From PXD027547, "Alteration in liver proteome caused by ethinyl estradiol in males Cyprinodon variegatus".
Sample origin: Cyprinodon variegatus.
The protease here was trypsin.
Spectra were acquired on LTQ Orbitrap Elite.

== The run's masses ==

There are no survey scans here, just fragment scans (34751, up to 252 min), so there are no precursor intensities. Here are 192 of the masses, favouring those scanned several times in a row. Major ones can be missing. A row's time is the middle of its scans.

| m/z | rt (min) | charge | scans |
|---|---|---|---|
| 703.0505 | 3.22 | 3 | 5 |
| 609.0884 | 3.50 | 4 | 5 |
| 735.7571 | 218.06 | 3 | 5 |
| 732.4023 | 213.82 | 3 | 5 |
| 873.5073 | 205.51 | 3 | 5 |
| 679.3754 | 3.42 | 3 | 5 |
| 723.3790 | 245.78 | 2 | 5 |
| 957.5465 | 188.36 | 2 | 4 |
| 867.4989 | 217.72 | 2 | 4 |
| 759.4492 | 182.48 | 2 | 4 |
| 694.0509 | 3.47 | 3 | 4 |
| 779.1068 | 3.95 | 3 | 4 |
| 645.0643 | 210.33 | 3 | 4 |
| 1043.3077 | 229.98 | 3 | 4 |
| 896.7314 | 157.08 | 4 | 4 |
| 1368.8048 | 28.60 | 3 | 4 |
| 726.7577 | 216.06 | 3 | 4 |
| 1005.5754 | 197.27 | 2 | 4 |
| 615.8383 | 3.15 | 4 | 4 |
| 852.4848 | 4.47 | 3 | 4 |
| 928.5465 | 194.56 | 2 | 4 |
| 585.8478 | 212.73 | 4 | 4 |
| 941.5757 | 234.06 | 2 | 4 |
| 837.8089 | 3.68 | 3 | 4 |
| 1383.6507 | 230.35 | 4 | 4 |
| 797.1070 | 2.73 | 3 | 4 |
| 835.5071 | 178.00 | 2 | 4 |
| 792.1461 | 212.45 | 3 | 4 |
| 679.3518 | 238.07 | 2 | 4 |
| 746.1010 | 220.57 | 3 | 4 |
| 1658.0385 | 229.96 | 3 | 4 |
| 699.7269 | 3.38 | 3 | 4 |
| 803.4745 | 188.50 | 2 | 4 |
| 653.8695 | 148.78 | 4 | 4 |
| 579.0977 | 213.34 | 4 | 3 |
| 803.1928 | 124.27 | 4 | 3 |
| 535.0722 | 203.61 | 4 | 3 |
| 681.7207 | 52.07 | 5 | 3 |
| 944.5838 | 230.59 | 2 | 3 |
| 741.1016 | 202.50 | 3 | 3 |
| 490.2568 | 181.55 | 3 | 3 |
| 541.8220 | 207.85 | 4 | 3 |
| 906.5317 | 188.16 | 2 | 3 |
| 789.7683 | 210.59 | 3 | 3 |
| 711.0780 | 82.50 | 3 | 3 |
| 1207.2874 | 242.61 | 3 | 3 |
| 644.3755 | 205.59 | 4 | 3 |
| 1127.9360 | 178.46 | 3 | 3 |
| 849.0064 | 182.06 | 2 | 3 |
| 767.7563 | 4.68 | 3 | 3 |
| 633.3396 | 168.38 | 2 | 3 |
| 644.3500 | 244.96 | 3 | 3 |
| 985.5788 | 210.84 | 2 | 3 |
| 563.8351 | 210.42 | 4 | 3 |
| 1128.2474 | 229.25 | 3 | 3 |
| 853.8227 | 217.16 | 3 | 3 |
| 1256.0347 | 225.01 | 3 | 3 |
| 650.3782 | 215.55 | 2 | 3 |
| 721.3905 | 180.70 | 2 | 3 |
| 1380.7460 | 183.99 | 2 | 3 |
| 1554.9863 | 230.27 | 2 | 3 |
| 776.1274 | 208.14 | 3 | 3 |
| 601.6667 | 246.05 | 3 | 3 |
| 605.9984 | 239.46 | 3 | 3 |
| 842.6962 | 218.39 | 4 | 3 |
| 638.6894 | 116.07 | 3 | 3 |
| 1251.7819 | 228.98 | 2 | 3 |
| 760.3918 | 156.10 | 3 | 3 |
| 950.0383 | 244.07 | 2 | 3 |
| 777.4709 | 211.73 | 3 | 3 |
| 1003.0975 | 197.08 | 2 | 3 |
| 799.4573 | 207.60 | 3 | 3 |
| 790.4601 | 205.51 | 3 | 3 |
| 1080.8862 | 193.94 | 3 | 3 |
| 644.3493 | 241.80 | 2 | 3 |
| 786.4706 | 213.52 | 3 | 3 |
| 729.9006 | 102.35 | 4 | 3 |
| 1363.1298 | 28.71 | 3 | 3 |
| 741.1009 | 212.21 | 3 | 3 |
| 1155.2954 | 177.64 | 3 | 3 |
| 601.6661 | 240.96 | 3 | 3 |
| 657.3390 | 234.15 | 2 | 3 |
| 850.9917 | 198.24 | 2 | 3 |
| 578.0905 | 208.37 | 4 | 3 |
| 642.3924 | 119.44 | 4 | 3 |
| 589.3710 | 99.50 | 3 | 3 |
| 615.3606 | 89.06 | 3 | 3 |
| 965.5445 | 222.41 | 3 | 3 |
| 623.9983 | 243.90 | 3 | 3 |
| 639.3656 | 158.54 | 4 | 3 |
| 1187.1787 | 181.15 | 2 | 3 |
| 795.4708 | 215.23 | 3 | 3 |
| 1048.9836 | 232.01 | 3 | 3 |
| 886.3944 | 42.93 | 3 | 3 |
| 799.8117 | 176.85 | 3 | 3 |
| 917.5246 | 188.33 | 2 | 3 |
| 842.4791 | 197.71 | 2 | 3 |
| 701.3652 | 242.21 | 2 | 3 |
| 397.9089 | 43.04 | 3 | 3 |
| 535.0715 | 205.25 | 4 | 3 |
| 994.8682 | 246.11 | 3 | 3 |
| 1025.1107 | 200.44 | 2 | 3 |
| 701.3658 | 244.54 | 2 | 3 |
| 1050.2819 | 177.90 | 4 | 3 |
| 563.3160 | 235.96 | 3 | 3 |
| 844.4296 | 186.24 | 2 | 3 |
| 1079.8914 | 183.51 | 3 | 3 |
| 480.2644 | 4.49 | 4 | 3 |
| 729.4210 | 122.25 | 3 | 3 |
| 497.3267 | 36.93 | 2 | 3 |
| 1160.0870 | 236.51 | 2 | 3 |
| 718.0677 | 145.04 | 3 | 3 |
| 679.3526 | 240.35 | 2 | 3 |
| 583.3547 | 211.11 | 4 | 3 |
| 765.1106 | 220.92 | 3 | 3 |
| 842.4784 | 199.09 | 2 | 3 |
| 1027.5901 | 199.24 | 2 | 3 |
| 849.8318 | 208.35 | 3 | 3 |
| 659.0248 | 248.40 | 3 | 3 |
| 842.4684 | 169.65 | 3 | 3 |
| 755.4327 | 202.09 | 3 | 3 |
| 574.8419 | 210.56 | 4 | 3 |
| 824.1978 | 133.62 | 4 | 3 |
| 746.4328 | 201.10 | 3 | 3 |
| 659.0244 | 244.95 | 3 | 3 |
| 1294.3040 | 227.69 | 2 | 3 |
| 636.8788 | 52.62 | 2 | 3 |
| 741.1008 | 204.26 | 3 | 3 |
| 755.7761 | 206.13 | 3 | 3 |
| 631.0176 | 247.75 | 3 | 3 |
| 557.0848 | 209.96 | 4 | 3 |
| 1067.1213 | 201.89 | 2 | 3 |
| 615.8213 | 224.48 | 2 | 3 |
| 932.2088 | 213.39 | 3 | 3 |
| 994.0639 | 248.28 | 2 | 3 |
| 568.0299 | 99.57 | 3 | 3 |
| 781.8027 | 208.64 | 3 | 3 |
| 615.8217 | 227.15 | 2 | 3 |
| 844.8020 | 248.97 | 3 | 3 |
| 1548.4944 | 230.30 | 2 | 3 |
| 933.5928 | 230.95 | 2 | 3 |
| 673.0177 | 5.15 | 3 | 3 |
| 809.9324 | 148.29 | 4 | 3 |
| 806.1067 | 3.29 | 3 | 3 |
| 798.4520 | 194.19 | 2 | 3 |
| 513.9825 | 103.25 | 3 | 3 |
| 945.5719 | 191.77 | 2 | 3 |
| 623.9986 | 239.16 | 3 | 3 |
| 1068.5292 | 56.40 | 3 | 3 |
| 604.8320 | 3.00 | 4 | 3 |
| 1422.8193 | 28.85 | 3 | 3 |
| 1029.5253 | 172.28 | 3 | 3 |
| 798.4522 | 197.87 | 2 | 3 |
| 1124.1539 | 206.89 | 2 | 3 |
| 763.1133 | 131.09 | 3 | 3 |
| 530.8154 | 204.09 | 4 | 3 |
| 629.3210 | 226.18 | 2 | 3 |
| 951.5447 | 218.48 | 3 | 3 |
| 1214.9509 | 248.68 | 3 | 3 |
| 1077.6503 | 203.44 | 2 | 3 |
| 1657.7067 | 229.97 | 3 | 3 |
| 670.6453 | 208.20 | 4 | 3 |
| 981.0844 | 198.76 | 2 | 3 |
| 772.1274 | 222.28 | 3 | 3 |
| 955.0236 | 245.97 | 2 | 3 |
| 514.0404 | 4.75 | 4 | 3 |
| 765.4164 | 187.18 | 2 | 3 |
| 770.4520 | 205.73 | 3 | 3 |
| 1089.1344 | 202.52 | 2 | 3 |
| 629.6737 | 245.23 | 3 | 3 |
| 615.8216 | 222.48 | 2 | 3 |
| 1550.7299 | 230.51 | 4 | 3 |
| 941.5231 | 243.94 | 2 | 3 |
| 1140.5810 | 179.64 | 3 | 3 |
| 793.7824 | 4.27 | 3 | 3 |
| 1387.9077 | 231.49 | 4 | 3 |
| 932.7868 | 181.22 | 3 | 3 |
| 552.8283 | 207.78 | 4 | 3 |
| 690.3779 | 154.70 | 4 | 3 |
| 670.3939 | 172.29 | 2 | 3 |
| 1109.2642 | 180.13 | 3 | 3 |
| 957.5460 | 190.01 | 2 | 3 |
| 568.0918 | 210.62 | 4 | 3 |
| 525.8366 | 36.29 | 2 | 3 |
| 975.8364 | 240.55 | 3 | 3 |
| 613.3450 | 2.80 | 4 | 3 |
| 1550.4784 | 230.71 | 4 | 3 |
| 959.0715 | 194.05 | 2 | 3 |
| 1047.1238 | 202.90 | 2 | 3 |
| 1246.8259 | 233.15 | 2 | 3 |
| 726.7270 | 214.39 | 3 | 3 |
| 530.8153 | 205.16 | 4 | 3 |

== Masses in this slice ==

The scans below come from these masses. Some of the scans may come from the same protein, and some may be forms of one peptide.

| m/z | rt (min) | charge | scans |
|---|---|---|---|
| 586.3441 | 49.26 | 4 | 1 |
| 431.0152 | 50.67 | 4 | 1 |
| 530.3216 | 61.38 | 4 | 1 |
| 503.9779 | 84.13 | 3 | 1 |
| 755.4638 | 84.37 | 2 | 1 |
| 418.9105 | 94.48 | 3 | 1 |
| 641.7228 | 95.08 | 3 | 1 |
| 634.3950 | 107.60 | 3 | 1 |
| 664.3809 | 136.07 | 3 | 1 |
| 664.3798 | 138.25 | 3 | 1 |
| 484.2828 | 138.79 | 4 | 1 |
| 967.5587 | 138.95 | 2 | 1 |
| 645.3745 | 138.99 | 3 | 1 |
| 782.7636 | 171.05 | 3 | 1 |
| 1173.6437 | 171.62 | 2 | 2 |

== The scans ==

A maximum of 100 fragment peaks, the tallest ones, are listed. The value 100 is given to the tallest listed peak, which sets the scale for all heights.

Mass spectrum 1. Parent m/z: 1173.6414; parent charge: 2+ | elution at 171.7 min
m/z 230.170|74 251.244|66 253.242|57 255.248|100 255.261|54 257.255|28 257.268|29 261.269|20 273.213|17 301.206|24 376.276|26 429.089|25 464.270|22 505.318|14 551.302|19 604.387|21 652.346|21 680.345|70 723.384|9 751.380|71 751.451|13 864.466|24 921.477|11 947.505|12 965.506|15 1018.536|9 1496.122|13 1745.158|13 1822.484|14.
Assignment: [TMT6plex]-AYSEALTAFGNGALFVEK[TMT6plex]
Assignment confidence: 0.99
Peak labels:
376.276: y1
505.318: y2
604.387: y3
751.451: y4
301.206: b1
464.270: b2
551.302: b3
680.345: b4
751.380: b5
864.466: b6
965.506: b7
947.505: b7-H2O
1018.536: b8-H2O
273.213: a1
652.346: a4
723.384: a5
230.170: whole tag

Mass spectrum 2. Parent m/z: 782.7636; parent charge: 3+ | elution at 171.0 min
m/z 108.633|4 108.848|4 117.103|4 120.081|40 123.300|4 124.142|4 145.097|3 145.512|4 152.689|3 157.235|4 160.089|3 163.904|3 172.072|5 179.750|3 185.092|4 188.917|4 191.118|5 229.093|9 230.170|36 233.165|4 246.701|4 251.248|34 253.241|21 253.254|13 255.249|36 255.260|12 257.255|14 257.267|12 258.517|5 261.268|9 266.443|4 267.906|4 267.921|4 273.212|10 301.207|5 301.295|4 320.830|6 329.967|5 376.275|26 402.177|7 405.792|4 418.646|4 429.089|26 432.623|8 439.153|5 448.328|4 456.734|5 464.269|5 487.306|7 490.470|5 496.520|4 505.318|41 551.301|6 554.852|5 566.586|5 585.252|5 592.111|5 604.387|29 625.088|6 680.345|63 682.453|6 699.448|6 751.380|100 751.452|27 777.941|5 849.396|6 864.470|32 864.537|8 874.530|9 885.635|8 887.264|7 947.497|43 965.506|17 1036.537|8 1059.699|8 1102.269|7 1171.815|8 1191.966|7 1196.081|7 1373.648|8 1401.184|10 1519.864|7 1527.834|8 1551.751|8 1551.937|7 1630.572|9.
Same neutral mass as scan 1, in a different charge state. Shared peaks include scan 1's b4, b5, b6, b7, y1, y2, y3 and y4.
Assignment: [TMT6plex]-AYSEALTAFGNGALFVEK[TMT6plex]
Assignment confidence: 0.99
Peak labels:
376.275: y1
505.318: y2
604.387: y3
751.452: y4
864.537: y5
301.207: b1
464.269: b2
551.301: b3
680.345: b4
751.380: b5
864.470: b6
965.506: b7
487.306: y2-H2O
947.497: b7-H2O
273.212: a1
172.072: internal GN
229.093: internal GNG
120.081: F immonium
230.170: whole tag

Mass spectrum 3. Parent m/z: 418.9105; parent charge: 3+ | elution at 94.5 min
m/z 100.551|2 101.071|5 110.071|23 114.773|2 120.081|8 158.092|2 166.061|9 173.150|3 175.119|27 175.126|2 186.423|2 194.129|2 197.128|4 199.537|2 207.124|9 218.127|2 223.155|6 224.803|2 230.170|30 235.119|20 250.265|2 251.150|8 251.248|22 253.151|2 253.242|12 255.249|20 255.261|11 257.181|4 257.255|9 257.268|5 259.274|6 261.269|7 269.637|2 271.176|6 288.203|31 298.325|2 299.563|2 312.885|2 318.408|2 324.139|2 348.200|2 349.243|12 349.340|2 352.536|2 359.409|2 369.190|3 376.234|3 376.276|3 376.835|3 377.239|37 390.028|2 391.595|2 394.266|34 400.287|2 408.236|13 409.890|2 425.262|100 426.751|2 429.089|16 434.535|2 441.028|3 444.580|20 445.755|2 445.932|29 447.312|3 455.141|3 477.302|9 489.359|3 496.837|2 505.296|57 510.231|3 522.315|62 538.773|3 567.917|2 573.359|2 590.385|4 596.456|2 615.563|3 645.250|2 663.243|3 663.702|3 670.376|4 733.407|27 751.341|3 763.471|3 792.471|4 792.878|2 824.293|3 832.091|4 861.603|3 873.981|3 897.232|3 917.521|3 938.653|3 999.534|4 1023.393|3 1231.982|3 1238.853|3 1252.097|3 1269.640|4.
Assignment: [TMT6plex]-FQLDPHLR
Assignment confidence: 0.99
Peak labels:
175.119: y1
288.203: y2
425.262: y3
522.315: y4
377.239: b1
505.296: b2
733.407: b4
158.092: y1-NH3
271.176: y2-NH3
408.236: y3-NH3
253.151: y4-NH3++
349.243: a1
477.302: a2
590.385: a3
207.124: internal PH-CO
223.155: internal HL-CO
235.119: internal PH
251.150: internal HL
348.200: internal PHL
101.071: Q immonium
110.071: H immonium
120.081: F immonium
230.170: whole tag

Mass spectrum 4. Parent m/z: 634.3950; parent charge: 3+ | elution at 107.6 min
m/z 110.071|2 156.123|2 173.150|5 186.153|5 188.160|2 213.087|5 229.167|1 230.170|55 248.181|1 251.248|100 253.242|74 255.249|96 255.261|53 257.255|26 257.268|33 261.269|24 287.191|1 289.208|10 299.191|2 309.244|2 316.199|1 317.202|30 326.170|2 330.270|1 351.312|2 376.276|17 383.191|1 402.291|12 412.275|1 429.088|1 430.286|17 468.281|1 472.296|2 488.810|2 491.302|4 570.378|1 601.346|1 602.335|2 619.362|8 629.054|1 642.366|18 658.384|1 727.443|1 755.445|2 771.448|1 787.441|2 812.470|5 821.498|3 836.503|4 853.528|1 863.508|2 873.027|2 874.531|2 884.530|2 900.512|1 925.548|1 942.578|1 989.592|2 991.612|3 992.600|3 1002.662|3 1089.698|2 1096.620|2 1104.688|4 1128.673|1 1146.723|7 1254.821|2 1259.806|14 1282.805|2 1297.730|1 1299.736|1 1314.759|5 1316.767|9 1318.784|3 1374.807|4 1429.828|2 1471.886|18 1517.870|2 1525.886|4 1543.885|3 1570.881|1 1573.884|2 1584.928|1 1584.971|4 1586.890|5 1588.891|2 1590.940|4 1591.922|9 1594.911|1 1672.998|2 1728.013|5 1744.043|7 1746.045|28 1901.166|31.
Assignment: [TMT6plex]-SLPDLGLK[TMT6plex]QDK[TMT6plex]
Assignment confidence: 0.99
Peak labels:
376.276: y1
491.302: y2
619.362: y3
488.810: y4++
1089.698: y5
1146.723: y6
1259.806: y7
1471.886: y9
1584.971: y10
317.202: b1
430.286: b2
642.366: b4
755.445: b5
812.470: b6
925.548: b7
1282.805: b8
1525.886: b10
601.346: y3-H2O
602.335: y3-NH3
727.443: y9-H2O++
412.275: b2-H2O
289.208: a1
402.291: a2
1254.821: a8
1901.166: prec
326.170: internal LPD
383.191: internal PDLG
853.528: internal PDLGLK[TMT6plex]
230.170: whole tag

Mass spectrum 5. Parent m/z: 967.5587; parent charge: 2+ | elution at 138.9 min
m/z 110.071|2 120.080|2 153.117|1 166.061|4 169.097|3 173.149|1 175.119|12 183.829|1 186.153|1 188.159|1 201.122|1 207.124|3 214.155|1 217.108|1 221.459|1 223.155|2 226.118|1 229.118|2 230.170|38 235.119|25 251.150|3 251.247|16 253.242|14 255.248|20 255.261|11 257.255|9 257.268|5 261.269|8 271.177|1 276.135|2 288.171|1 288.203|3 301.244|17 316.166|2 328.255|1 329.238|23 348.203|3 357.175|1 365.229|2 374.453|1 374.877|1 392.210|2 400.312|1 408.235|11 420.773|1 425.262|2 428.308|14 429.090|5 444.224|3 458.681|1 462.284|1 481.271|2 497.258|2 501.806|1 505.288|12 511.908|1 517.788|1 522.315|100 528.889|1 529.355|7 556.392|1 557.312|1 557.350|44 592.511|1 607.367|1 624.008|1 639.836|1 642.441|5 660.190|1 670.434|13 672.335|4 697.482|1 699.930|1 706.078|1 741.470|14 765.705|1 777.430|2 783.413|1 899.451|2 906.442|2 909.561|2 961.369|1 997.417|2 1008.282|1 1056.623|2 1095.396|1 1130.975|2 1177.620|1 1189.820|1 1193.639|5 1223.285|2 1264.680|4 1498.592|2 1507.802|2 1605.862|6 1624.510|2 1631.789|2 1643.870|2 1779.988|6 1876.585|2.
Compared with scan 3, the neutral mass is about 679.39 Da heavier. The peaks in common include that scan's y1, y2, y3 and y4. Shifted by that mass: that scan's b1 to 1056.623 (b8 here).
Assignment: [TMT6plex]-VVEIAPAFQLDPHLR
Assignment confidence: 0.99
Peak labels:
175.119: y1
288.203: y2
425.262: y3
522.315: y4
1193.639: y10
1264.680: y11
1605.862: y14
329.238: b1
428.308: b2
557.350: b3
670.434: b4
741.470: b5
909.561: b7
1056.623: b8
271.177: y2-NH3
408.235: y3-NH3
505.288: y4-NH3
301.244: a1
400.312: a2
529.355: a3
642.441: a4
169.097: internal AP
201.122: internal VE-CO
207.124: internal PH-CO
223.155: internal HL-CO
229.118: internal VE
235.119: internal PH
251.150: internal HL
276.135: internal FQ
316.166: internal PAF
348.203: internal PHL
357.175: internal QLD
444.224: internal PAFQ
672.335: internal PAFQLD
110.071: H immonium
120.080: F immonium
230.170: whole tag

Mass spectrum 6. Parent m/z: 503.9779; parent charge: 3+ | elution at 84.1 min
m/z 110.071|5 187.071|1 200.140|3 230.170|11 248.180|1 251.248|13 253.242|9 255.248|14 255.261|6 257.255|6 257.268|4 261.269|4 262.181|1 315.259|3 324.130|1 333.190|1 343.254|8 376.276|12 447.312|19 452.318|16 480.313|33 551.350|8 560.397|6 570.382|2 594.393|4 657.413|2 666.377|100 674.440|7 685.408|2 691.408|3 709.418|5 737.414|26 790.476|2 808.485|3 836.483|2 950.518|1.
Assignment: [TMT6plex]-LHADAVNLAK[TMT6plex]
Assignment confidence: 0.99
Peak labels:
376.276: y1
447.312: y2
560.397: y3
674.440: y4
343.254: b1
480.313: b2
551.350: b3
666.377: b4
737.414: b5
836.483: b6
950.518: b7
657.413: y4-NH3
315.259: a1
452.318: a2
709.418: a5
808.485: a6
187.071: internal AD
324.130: internal HAD
110.071: H immonium
230.170: whole tag

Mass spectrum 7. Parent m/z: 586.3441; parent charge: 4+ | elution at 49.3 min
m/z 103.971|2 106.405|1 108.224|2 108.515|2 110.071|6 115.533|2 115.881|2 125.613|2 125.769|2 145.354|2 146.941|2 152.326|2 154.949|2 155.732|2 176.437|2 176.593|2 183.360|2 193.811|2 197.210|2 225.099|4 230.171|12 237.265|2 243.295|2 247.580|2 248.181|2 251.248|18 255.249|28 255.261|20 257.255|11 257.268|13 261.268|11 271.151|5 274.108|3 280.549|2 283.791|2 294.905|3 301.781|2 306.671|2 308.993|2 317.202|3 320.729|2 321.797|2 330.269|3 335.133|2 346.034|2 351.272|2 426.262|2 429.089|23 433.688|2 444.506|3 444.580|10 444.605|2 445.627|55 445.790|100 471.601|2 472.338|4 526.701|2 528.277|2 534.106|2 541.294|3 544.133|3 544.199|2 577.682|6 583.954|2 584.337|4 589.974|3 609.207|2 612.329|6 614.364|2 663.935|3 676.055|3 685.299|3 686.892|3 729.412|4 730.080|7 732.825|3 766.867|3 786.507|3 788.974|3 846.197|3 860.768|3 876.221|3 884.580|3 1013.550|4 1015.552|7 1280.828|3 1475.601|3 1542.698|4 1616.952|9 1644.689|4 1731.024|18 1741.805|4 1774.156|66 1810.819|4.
Assignment: no confident match

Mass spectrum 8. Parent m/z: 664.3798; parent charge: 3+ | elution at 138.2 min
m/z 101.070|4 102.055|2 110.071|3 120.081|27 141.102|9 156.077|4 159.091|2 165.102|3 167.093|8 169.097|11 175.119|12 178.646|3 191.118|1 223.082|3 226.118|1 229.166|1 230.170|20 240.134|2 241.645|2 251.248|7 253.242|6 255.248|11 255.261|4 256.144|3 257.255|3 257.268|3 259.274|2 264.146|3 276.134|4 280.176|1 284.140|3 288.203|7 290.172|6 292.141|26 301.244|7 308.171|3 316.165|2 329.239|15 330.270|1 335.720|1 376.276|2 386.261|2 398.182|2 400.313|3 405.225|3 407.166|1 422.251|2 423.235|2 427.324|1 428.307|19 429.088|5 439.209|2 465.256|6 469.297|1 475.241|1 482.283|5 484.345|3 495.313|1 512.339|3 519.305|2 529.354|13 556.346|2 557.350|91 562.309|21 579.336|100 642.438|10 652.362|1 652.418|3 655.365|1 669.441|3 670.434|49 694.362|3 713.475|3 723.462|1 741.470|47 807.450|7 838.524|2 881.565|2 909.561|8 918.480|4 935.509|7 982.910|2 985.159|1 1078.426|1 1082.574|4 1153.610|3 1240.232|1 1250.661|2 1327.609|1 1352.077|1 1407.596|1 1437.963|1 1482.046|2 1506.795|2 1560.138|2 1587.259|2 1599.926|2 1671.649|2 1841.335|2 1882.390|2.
Compared with scan 5, the neutral mass is about 57.01 Da heavier. Recurring here: scan 5's b1, b2, b3, b4, b5, b7, y1 and y2. Moved by the same mass: scan 5's y3 to 482.283, y4 to 579.336, y10 to 1250.661.
Assignment: [TMT6plex]-VVEIAPAFQLDPH[Carbamidomethyl]LR
Assignment confidence: 0.90
Peak labels:
175.119: y1
288.203: y2
482.283: y3
241.645: y3++
579.336: y4
290.172: y4++
694.362: y5
807.450: y6
935.509: y7
1082.574: y8
1153.610: y9
1250.661: y10
329.239: b1
428.307: b2
557.350: b3
670.434: b4
741.470: b5
838.524: b6
909.561: b7
465.256: y3-NH3
562.309: y4-NH3
918.480: y7-NH3
652.418: b4-H2O
723.462: b5-H2O
301.244: a1
400.313: a2
529.354: a3
642.438: a4
713.475: a5
881.565: a7
141.102: internal AP-CO
169.097: internal AP
240.134: internal APA
264.146: internal PH[Carbamidomethyl]-CO
276.134: internal FQ
280.176: internal H[Carbamidomethyl]L-CO
292.141: internal PH[Carbamidomethyl]
308.171: internal H[Carbamidomethyl]L
316.165: internal PAF
405.225: internal PH[Carbamidomethyl]L
407.166: internal DPH[Carbamidomethyl]
101.070: Q immonium
102.055: E immonium
110.071: H immonium
120.081: F immonium
230.170: whole tag

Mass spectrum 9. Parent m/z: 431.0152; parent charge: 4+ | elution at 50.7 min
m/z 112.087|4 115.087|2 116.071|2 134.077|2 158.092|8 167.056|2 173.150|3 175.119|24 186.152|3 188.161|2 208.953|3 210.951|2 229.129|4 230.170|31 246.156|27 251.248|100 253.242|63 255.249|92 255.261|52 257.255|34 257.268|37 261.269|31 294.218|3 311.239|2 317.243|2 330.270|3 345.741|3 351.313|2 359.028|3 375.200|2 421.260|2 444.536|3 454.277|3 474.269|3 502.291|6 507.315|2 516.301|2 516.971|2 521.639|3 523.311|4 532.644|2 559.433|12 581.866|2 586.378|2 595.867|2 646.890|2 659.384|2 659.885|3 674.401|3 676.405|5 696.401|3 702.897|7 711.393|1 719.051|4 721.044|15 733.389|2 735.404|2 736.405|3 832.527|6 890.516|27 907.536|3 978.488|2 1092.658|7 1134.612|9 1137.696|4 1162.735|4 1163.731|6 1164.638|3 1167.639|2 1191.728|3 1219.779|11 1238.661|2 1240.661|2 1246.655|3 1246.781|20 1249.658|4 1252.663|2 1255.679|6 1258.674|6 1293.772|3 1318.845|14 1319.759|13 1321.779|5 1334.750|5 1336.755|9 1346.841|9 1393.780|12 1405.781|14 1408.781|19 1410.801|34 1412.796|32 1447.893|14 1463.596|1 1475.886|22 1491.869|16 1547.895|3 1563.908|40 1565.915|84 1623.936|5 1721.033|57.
Assignment: [TMT6plex]-K[TMT6plex]MGDK[TMT6plex]VEAR
Assignment confidence: 0.90
Peak labels:
175.119: y1
246.156: y2
375.200: y3
474.269: y4
502.291: y7++
1134.612: y8
294.218: b1++
890.516: b4
1346.841: b6
1475.886: b7
158.092: y1-NH3
229.129: y2-NH3
559.433: a1
1318.845: a6
1447.893: a7
1721.033: prec
112.087: R-NH3 immonium
230.170: whole tag

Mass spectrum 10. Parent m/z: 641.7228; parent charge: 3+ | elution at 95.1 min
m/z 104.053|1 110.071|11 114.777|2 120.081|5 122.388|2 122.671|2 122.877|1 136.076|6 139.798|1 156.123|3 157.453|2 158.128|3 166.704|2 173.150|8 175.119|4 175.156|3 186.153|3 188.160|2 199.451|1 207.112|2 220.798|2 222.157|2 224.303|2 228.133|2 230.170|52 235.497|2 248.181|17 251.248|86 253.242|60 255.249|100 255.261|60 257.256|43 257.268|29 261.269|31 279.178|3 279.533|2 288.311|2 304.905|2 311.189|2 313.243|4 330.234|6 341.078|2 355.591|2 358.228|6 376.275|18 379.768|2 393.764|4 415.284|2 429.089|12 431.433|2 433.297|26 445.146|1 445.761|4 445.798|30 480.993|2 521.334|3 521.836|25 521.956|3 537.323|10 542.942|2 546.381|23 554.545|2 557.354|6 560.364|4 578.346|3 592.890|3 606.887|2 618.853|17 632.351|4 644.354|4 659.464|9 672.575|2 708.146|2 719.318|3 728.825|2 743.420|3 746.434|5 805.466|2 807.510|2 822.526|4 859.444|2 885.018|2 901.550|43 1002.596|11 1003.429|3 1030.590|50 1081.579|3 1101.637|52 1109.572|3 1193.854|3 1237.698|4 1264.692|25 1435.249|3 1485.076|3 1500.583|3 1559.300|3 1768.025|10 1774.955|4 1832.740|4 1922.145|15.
Assignment: [TMT6plex]-QK[TMT6plex]ADEAYLIGK[TMT6plex]
Assignment confidence: 0.99
Peak labels:
376.275: y1
433.297: y2
546.381: y3
659.464: y4
330.234: y4++
822.526: y5
358.228: b1
393.764: b3++
901.550: b4
1030.590: b5
1101.637: b6
1264.692: b7
415.284: y2-H2O
1002.596: a5
136.076: Y immonium
230.170: whole tag

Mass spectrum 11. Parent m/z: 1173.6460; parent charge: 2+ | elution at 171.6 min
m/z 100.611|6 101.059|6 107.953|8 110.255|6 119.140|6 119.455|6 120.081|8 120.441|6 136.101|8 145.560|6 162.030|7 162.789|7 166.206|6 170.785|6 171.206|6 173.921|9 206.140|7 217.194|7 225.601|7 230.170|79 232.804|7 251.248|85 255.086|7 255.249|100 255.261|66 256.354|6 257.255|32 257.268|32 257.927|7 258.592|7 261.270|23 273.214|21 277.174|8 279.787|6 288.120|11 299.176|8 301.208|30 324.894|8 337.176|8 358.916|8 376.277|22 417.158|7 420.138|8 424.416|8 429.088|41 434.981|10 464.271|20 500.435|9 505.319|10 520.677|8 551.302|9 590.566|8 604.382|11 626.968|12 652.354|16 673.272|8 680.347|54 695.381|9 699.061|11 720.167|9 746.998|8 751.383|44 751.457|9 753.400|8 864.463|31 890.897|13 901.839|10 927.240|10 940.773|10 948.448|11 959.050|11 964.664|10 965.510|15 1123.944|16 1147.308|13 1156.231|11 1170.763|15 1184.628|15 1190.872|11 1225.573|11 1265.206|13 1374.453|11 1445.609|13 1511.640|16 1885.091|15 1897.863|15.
The same neutral mass as scan 2, at another charge. Shared peaks include that scan's b4, b5, b6, b7, y1, y2, y3 and y4.
Assignment: [TMT6plex]-AYSEALTAFGNGALFVEK[TMT6plex]
Assignment confidence: 0.99
Peak labels:
376.277: y1
505.319: y2
604.382: y3
751.457: y4
301.208: b1
464.271: b2
551.302: b3
680.347: b4
751.383: b5
864.463: b6
965.510: b7
273.214: a1
652.354: a4
288.120: internal SEA
120.081: F immonium
230.170: whole tag

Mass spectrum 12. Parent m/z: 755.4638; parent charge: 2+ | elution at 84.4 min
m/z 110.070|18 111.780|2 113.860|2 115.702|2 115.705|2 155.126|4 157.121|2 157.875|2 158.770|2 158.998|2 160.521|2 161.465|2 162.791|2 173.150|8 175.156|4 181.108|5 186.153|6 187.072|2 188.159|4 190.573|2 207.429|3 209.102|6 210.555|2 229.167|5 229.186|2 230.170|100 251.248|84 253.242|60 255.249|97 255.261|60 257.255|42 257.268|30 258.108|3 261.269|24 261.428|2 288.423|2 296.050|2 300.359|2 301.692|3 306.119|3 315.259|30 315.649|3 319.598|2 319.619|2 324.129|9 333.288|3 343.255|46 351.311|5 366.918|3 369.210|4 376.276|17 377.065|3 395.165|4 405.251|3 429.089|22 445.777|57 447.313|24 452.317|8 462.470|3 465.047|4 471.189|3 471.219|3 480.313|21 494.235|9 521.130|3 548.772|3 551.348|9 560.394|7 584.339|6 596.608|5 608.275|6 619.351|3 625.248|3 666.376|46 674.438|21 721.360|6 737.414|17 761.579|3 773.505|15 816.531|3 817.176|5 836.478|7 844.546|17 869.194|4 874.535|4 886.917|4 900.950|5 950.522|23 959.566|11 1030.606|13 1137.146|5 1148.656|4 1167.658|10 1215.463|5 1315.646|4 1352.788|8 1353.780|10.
The same neutral mass as scan 6, at another charge and at about the same time. Shared peaks include scan 6's b4, b5, b6, b7, y1, y2, y3 and y4.
Assignment: [TMT6plex]-LHADAVNLAK[TMT6plex]
Assignment confidence: 0.99
Peak labels:
376.276: y1
447.313: y2
560.394: y3
674.438: y4
773.505: y5
844.546: y6
959.566: y7
1030.606: y8
1167.658: y9
584.339: y9++
343.255: b1
480.313: b2
551.348: b3
666.376: b4
737.414: b5
369.210: b5++
836.478: b6
950.522: b7
315.259: a1
452.317: a2
258.108: internal ADA
324.129: internal HAD
395.165: internal HADA
110.070: H immonium
230.170: whole tag

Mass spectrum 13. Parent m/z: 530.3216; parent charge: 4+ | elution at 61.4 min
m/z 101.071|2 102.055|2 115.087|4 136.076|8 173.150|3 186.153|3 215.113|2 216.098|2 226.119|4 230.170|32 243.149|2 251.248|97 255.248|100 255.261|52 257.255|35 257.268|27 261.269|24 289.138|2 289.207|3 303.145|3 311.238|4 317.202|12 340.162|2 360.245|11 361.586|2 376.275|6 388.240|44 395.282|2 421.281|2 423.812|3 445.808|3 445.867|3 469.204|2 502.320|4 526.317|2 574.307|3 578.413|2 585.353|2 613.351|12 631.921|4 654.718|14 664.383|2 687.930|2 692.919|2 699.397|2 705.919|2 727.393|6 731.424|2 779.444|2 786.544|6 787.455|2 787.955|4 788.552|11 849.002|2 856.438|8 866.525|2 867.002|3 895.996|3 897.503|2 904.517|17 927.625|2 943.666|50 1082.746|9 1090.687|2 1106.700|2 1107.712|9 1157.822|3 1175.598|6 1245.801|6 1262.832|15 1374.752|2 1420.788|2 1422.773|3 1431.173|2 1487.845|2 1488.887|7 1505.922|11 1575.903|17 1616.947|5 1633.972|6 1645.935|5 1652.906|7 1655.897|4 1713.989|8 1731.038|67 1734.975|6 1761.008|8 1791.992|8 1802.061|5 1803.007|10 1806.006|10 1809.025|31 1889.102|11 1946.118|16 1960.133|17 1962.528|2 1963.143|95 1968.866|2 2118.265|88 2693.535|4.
Assignment: [TMT6plex]-SAPQNEYRPIK[TMT6plex]K[TMT6plex]
Assignment confidence: 0.99
Peak labels:
376.275: y1
423.812: y3++
943.666: y4
1262.832: y6
631.921: y6++
1505.922: y8
1633.972: y9
1731.038: y10
1802.061: y11
317.202: b1
388.240: b2
613.351: b4
727.393: b5
856.438: b6
1175.598: b8
1082.746: y5-NH3
1245.801: y6-NH3
687.930: y7-NH3++
1488.887: y8-NH3
1616.947: y9-NH3
1713.989: y10-NH3
289.207: a1
360.245: a2
585.353: a4
699.397: a5
2118.265: prec
340.162: internal PQN
469.204: internal PQNE
101.071: Q immonium
102.055: E immonium
136.076: Y immonium
230.170: whole tag

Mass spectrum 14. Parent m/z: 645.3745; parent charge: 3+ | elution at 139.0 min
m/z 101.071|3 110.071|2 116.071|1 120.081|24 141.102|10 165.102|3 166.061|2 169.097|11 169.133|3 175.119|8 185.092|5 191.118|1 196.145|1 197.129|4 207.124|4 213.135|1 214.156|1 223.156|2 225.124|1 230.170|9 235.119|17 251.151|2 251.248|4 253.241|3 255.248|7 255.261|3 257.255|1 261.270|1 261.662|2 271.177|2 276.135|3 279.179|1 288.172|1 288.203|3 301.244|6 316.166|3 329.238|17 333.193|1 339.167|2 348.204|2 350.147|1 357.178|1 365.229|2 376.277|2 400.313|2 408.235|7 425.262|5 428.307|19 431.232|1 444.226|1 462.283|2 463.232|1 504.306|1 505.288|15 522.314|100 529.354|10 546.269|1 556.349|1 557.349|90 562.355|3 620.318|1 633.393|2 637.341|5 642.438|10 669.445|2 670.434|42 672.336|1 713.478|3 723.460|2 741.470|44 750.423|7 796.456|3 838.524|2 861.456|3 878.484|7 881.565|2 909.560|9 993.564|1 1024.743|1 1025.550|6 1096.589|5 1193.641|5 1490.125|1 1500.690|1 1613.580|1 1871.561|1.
The same neutral mass as scan 5, in a different charge state and at about the same time. The peaks in common include scan 5's b4, b5, b7, y1, y2, y3, y4 and y10.
Assignment: [TMT6plex]-VVEIAPAFQLDPHLR
Assignment confidence: 0.99
Peak labels:
175.119: y1
288.203: y2
425.262: y3
213.135: y3++
522.314: y4
261.662: y4++
637.341: y5
750.423: y6
878.484: y7
1025.550: y8
1096.589: y9
1193.641: y10
329.238: b1
428.307: b2
557.349: b3
670.434: b4
741.470: b5
838.524: b6
909.560: b7
271.177: y2-NH3
408.235: y3-NH3
504.306: y4-H2O
505.288: y4-NH3
620.318: y5-NH3
861.456: y7-NH3
431.232: y7-NH3++
723.460: b5-H2O
301.244: a1
400.313: a2
529.354: a3
642.438: a4
713.478: a5
881.565: a7
141.102: internal AP-CO
169.097: internal AP
207.124: internal PH-CO
223.156: internal HL-CO
235.119: internal PH
251.151: internal HL
276.135: internal FQ
316.166: internal PAF
348.204: internal PHL
350.147: internal DPH
357.178: internal QLD
444.226: internal PAFQ
463.232: internal LDPH
672.336: internal PAFQLD
101.071: Q immonium
110.071: H immonium
120.081: F immonium
230.170: whole tag

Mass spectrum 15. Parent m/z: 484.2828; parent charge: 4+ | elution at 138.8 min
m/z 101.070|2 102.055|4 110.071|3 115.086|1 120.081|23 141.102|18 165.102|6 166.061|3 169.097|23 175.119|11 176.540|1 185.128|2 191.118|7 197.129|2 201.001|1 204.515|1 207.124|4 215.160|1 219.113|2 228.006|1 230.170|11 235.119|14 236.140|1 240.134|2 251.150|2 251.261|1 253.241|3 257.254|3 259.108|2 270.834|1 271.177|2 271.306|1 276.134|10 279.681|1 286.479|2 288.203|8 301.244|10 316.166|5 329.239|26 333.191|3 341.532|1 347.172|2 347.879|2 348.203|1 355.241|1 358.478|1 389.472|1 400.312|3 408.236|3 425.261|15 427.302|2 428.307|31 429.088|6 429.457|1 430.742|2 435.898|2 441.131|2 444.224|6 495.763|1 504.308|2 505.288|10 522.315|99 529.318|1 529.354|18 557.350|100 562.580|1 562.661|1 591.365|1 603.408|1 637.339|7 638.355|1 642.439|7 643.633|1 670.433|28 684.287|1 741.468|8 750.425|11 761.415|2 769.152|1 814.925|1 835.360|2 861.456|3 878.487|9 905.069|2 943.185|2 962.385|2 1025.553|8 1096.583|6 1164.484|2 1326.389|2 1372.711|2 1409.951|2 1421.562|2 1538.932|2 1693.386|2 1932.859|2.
The same neutral mass as scan 14, in a different charge state and at about the same time. Recurring here: scan 14's y2, y3, y4, y5, y6, y7, y8 and y9.
Assignment: [TMT6plex]-VVEIAPAFQLDPHLR
Assignment confidence: 0.99
Peak labels:
175.119: y1
288.203: y2
425.261: y3
522.315: y4
637.339: y5
750.425: y6
878.487: y7
1025.553: y8
1096.583: y9
329.239: b1
428.307: b2
557.350: b3
670.433: b4
741.468: b5
271.177: y2-NH3
408.236: y3-NH3
504.308: y4-H2O
505.288: y4-NH3
861.456: y7-NH3
430.742: y7-H2O++
301.244: a1
400.312: a2
529.354: a3
642.439: a4
141.102: internal AP-CO
169.097: internal AP
185.128: internal IA
191.118: internal AF-CO
207.124: internal PH-CO
219.113: internal AF
235.119: internal PH
240.134: internal APA
251.150: internal HL
276.134: internal FQ
316.166: internal PAF
347.172: internal AFQ
348.203: internal PHL
444.224: internal PAFQ
101.070: Q immonium
102.055: E immonium
110.071: H immonium
120.081: F immonium
230.170: whole tag

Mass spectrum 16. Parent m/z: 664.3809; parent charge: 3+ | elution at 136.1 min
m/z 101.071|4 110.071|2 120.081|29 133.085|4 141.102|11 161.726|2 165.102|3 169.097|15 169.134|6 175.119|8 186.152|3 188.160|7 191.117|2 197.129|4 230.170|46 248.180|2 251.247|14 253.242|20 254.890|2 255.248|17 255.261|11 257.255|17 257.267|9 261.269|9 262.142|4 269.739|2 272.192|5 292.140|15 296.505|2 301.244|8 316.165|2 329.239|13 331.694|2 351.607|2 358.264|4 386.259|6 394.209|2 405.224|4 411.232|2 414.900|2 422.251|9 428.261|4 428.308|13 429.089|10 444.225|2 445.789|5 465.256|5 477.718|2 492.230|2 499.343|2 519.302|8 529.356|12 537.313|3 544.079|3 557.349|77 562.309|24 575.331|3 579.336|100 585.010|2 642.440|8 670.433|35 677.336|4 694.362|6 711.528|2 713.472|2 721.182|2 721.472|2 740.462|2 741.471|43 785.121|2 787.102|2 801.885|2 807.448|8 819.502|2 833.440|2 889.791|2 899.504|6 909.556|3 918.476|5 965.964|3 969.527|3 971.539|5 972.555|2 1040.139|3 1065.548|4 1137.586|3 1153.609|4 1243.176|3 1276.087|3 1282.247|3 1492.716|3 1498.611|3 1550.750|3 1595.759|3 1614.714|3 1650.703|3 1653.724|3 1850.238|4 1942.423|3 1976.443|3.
Same precursor as scan 8, but 2 min earlier. The peaks in common include that scan's b4, b5, b7, y1, y4, y5, y6 and y9.
Assignment: [TMT6plex]-VVEIAPAFQLDPH[Carbamidomethyl]LR
Assignment confidence: 0.75
Peak labels:
175.119: y1
579.336: y4
694.362: y5
807.448: y6
1153.609: y9
329.239: b1
428.308: b2
557.349: b3
670.433: b4
741.471: b5
909.556: b7
465.256: y3-NH3
562.309: y4-NH3
677.336: y5-NH3
918.476: y7-NH3
1065.548: y8-NH3
301.244: a1
529.356: a3
642.440: a4
713.472: a5
141.102: internal AP-CO
169.097: internal AP
292.140: internal PH[Carbamidomethyl]
316.165: internal PAF
405.224: internal PH[Carbamidomethyl]L
444.225: internal PAFQ
101.071: Q immonium
110.071: H immonium
120.081: F immonium
230.170: whole tag

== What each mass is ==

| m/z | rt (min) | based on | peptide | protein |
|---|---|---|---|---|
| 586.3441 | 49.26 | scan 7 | no label | - |
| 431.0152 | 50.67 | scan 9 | [TMT6plex]-K[TMT6plex]MGDK[TMT6plex]VEAR | Pyruvate carboxylase (A0A3Q2FYH2) |
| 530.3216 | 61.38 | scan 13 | [TMT6plex]-SAPQNEYRPIK[TMT6plex]K[TMT6plex] | Pyruvate carboxylase (A0A3Q2FYH2) |
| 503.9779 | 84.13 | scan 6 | [TMT6plex]-LHADAVNLAK[TMT6plex] | Pyruvate carboxylase (A0A3Q2FYH2) |
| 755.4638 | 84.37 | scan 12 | [TMT6plex]-LHADAVNLAK[TMT6plex] | Pyruvate carboxylase (A0A3Q2FYH2) |
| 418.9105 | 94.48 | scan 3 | [TMT6plex]-FQLDPHLR | Pyruvate carboxylase (A0A3Q2FYH2) |
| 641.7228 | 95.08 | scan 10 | [TMT6plex]-QK[TMT6plex]ADEAYLIGK[TMT6plex] | Pyruvate carboxylase (A0A3Q2FYH2) |
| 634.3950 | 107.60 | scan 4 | [TMT6plex]-SLPDLGLK[TMT6plex]QDK[TMT6plex] | Pyruvate carboxylase (A0A3Q2FYH2) |
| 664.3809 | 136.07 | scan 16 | [TMT6plex]-VVEIAPAFQLDPH[Carbamidomethyl]LR (uncertain) | Pyruvate carboxylase (A0A3Q2FYH2), if the peptide is right |
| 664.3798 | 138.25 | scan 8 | [TMT6plex]-VVEIAPAFQLDPH[Carbamidomethyl]LR | Pyruvate carboxylase (A0A3Q2FYH2) |
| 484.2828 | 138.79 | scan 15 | [TMT6plex]-VVEIAPAFQLDPHLR | Pyruvate carboxylase (A0A3Q2FYH2) |
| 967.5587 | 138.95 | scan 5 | [TMT6plex]-VVEIAPAFQLDPHLR | Pyruvate carboxylase (A0A3Q2FYH2) |
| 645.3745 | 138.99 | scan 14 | [TMT6plex]-VVEIAPAFQLDPHLR | Pyruvate carboxylase (A0A3Q2FYH2) |
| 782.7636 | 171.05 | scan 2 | [TMT6plex]-AYSEALTAFGNGALFVEK[TMT6plex] | Pyruvate carboxylase (A0A3Q2FYH2) |
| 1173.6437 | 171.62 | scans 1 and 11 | [TMT6plex]-AYSEALTAFGNGALFVEK[TMT6plex] | Pyruvate carboxylase (A0A3Q2FYH2) |

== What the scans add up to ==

- Scans 1, 2, 3, 4, 5, 6, 8, 9, 10, 11, 12, 13, 14 and 15: 8 peptides of Pyruvate carboxylase (A0A3Q2FYH2). These scans cover residues 29-40, 79-89, 149-157, 221-238, 275-289, 292-301 and 357-367 of its 1180 residues. Scan 16 may belong here too.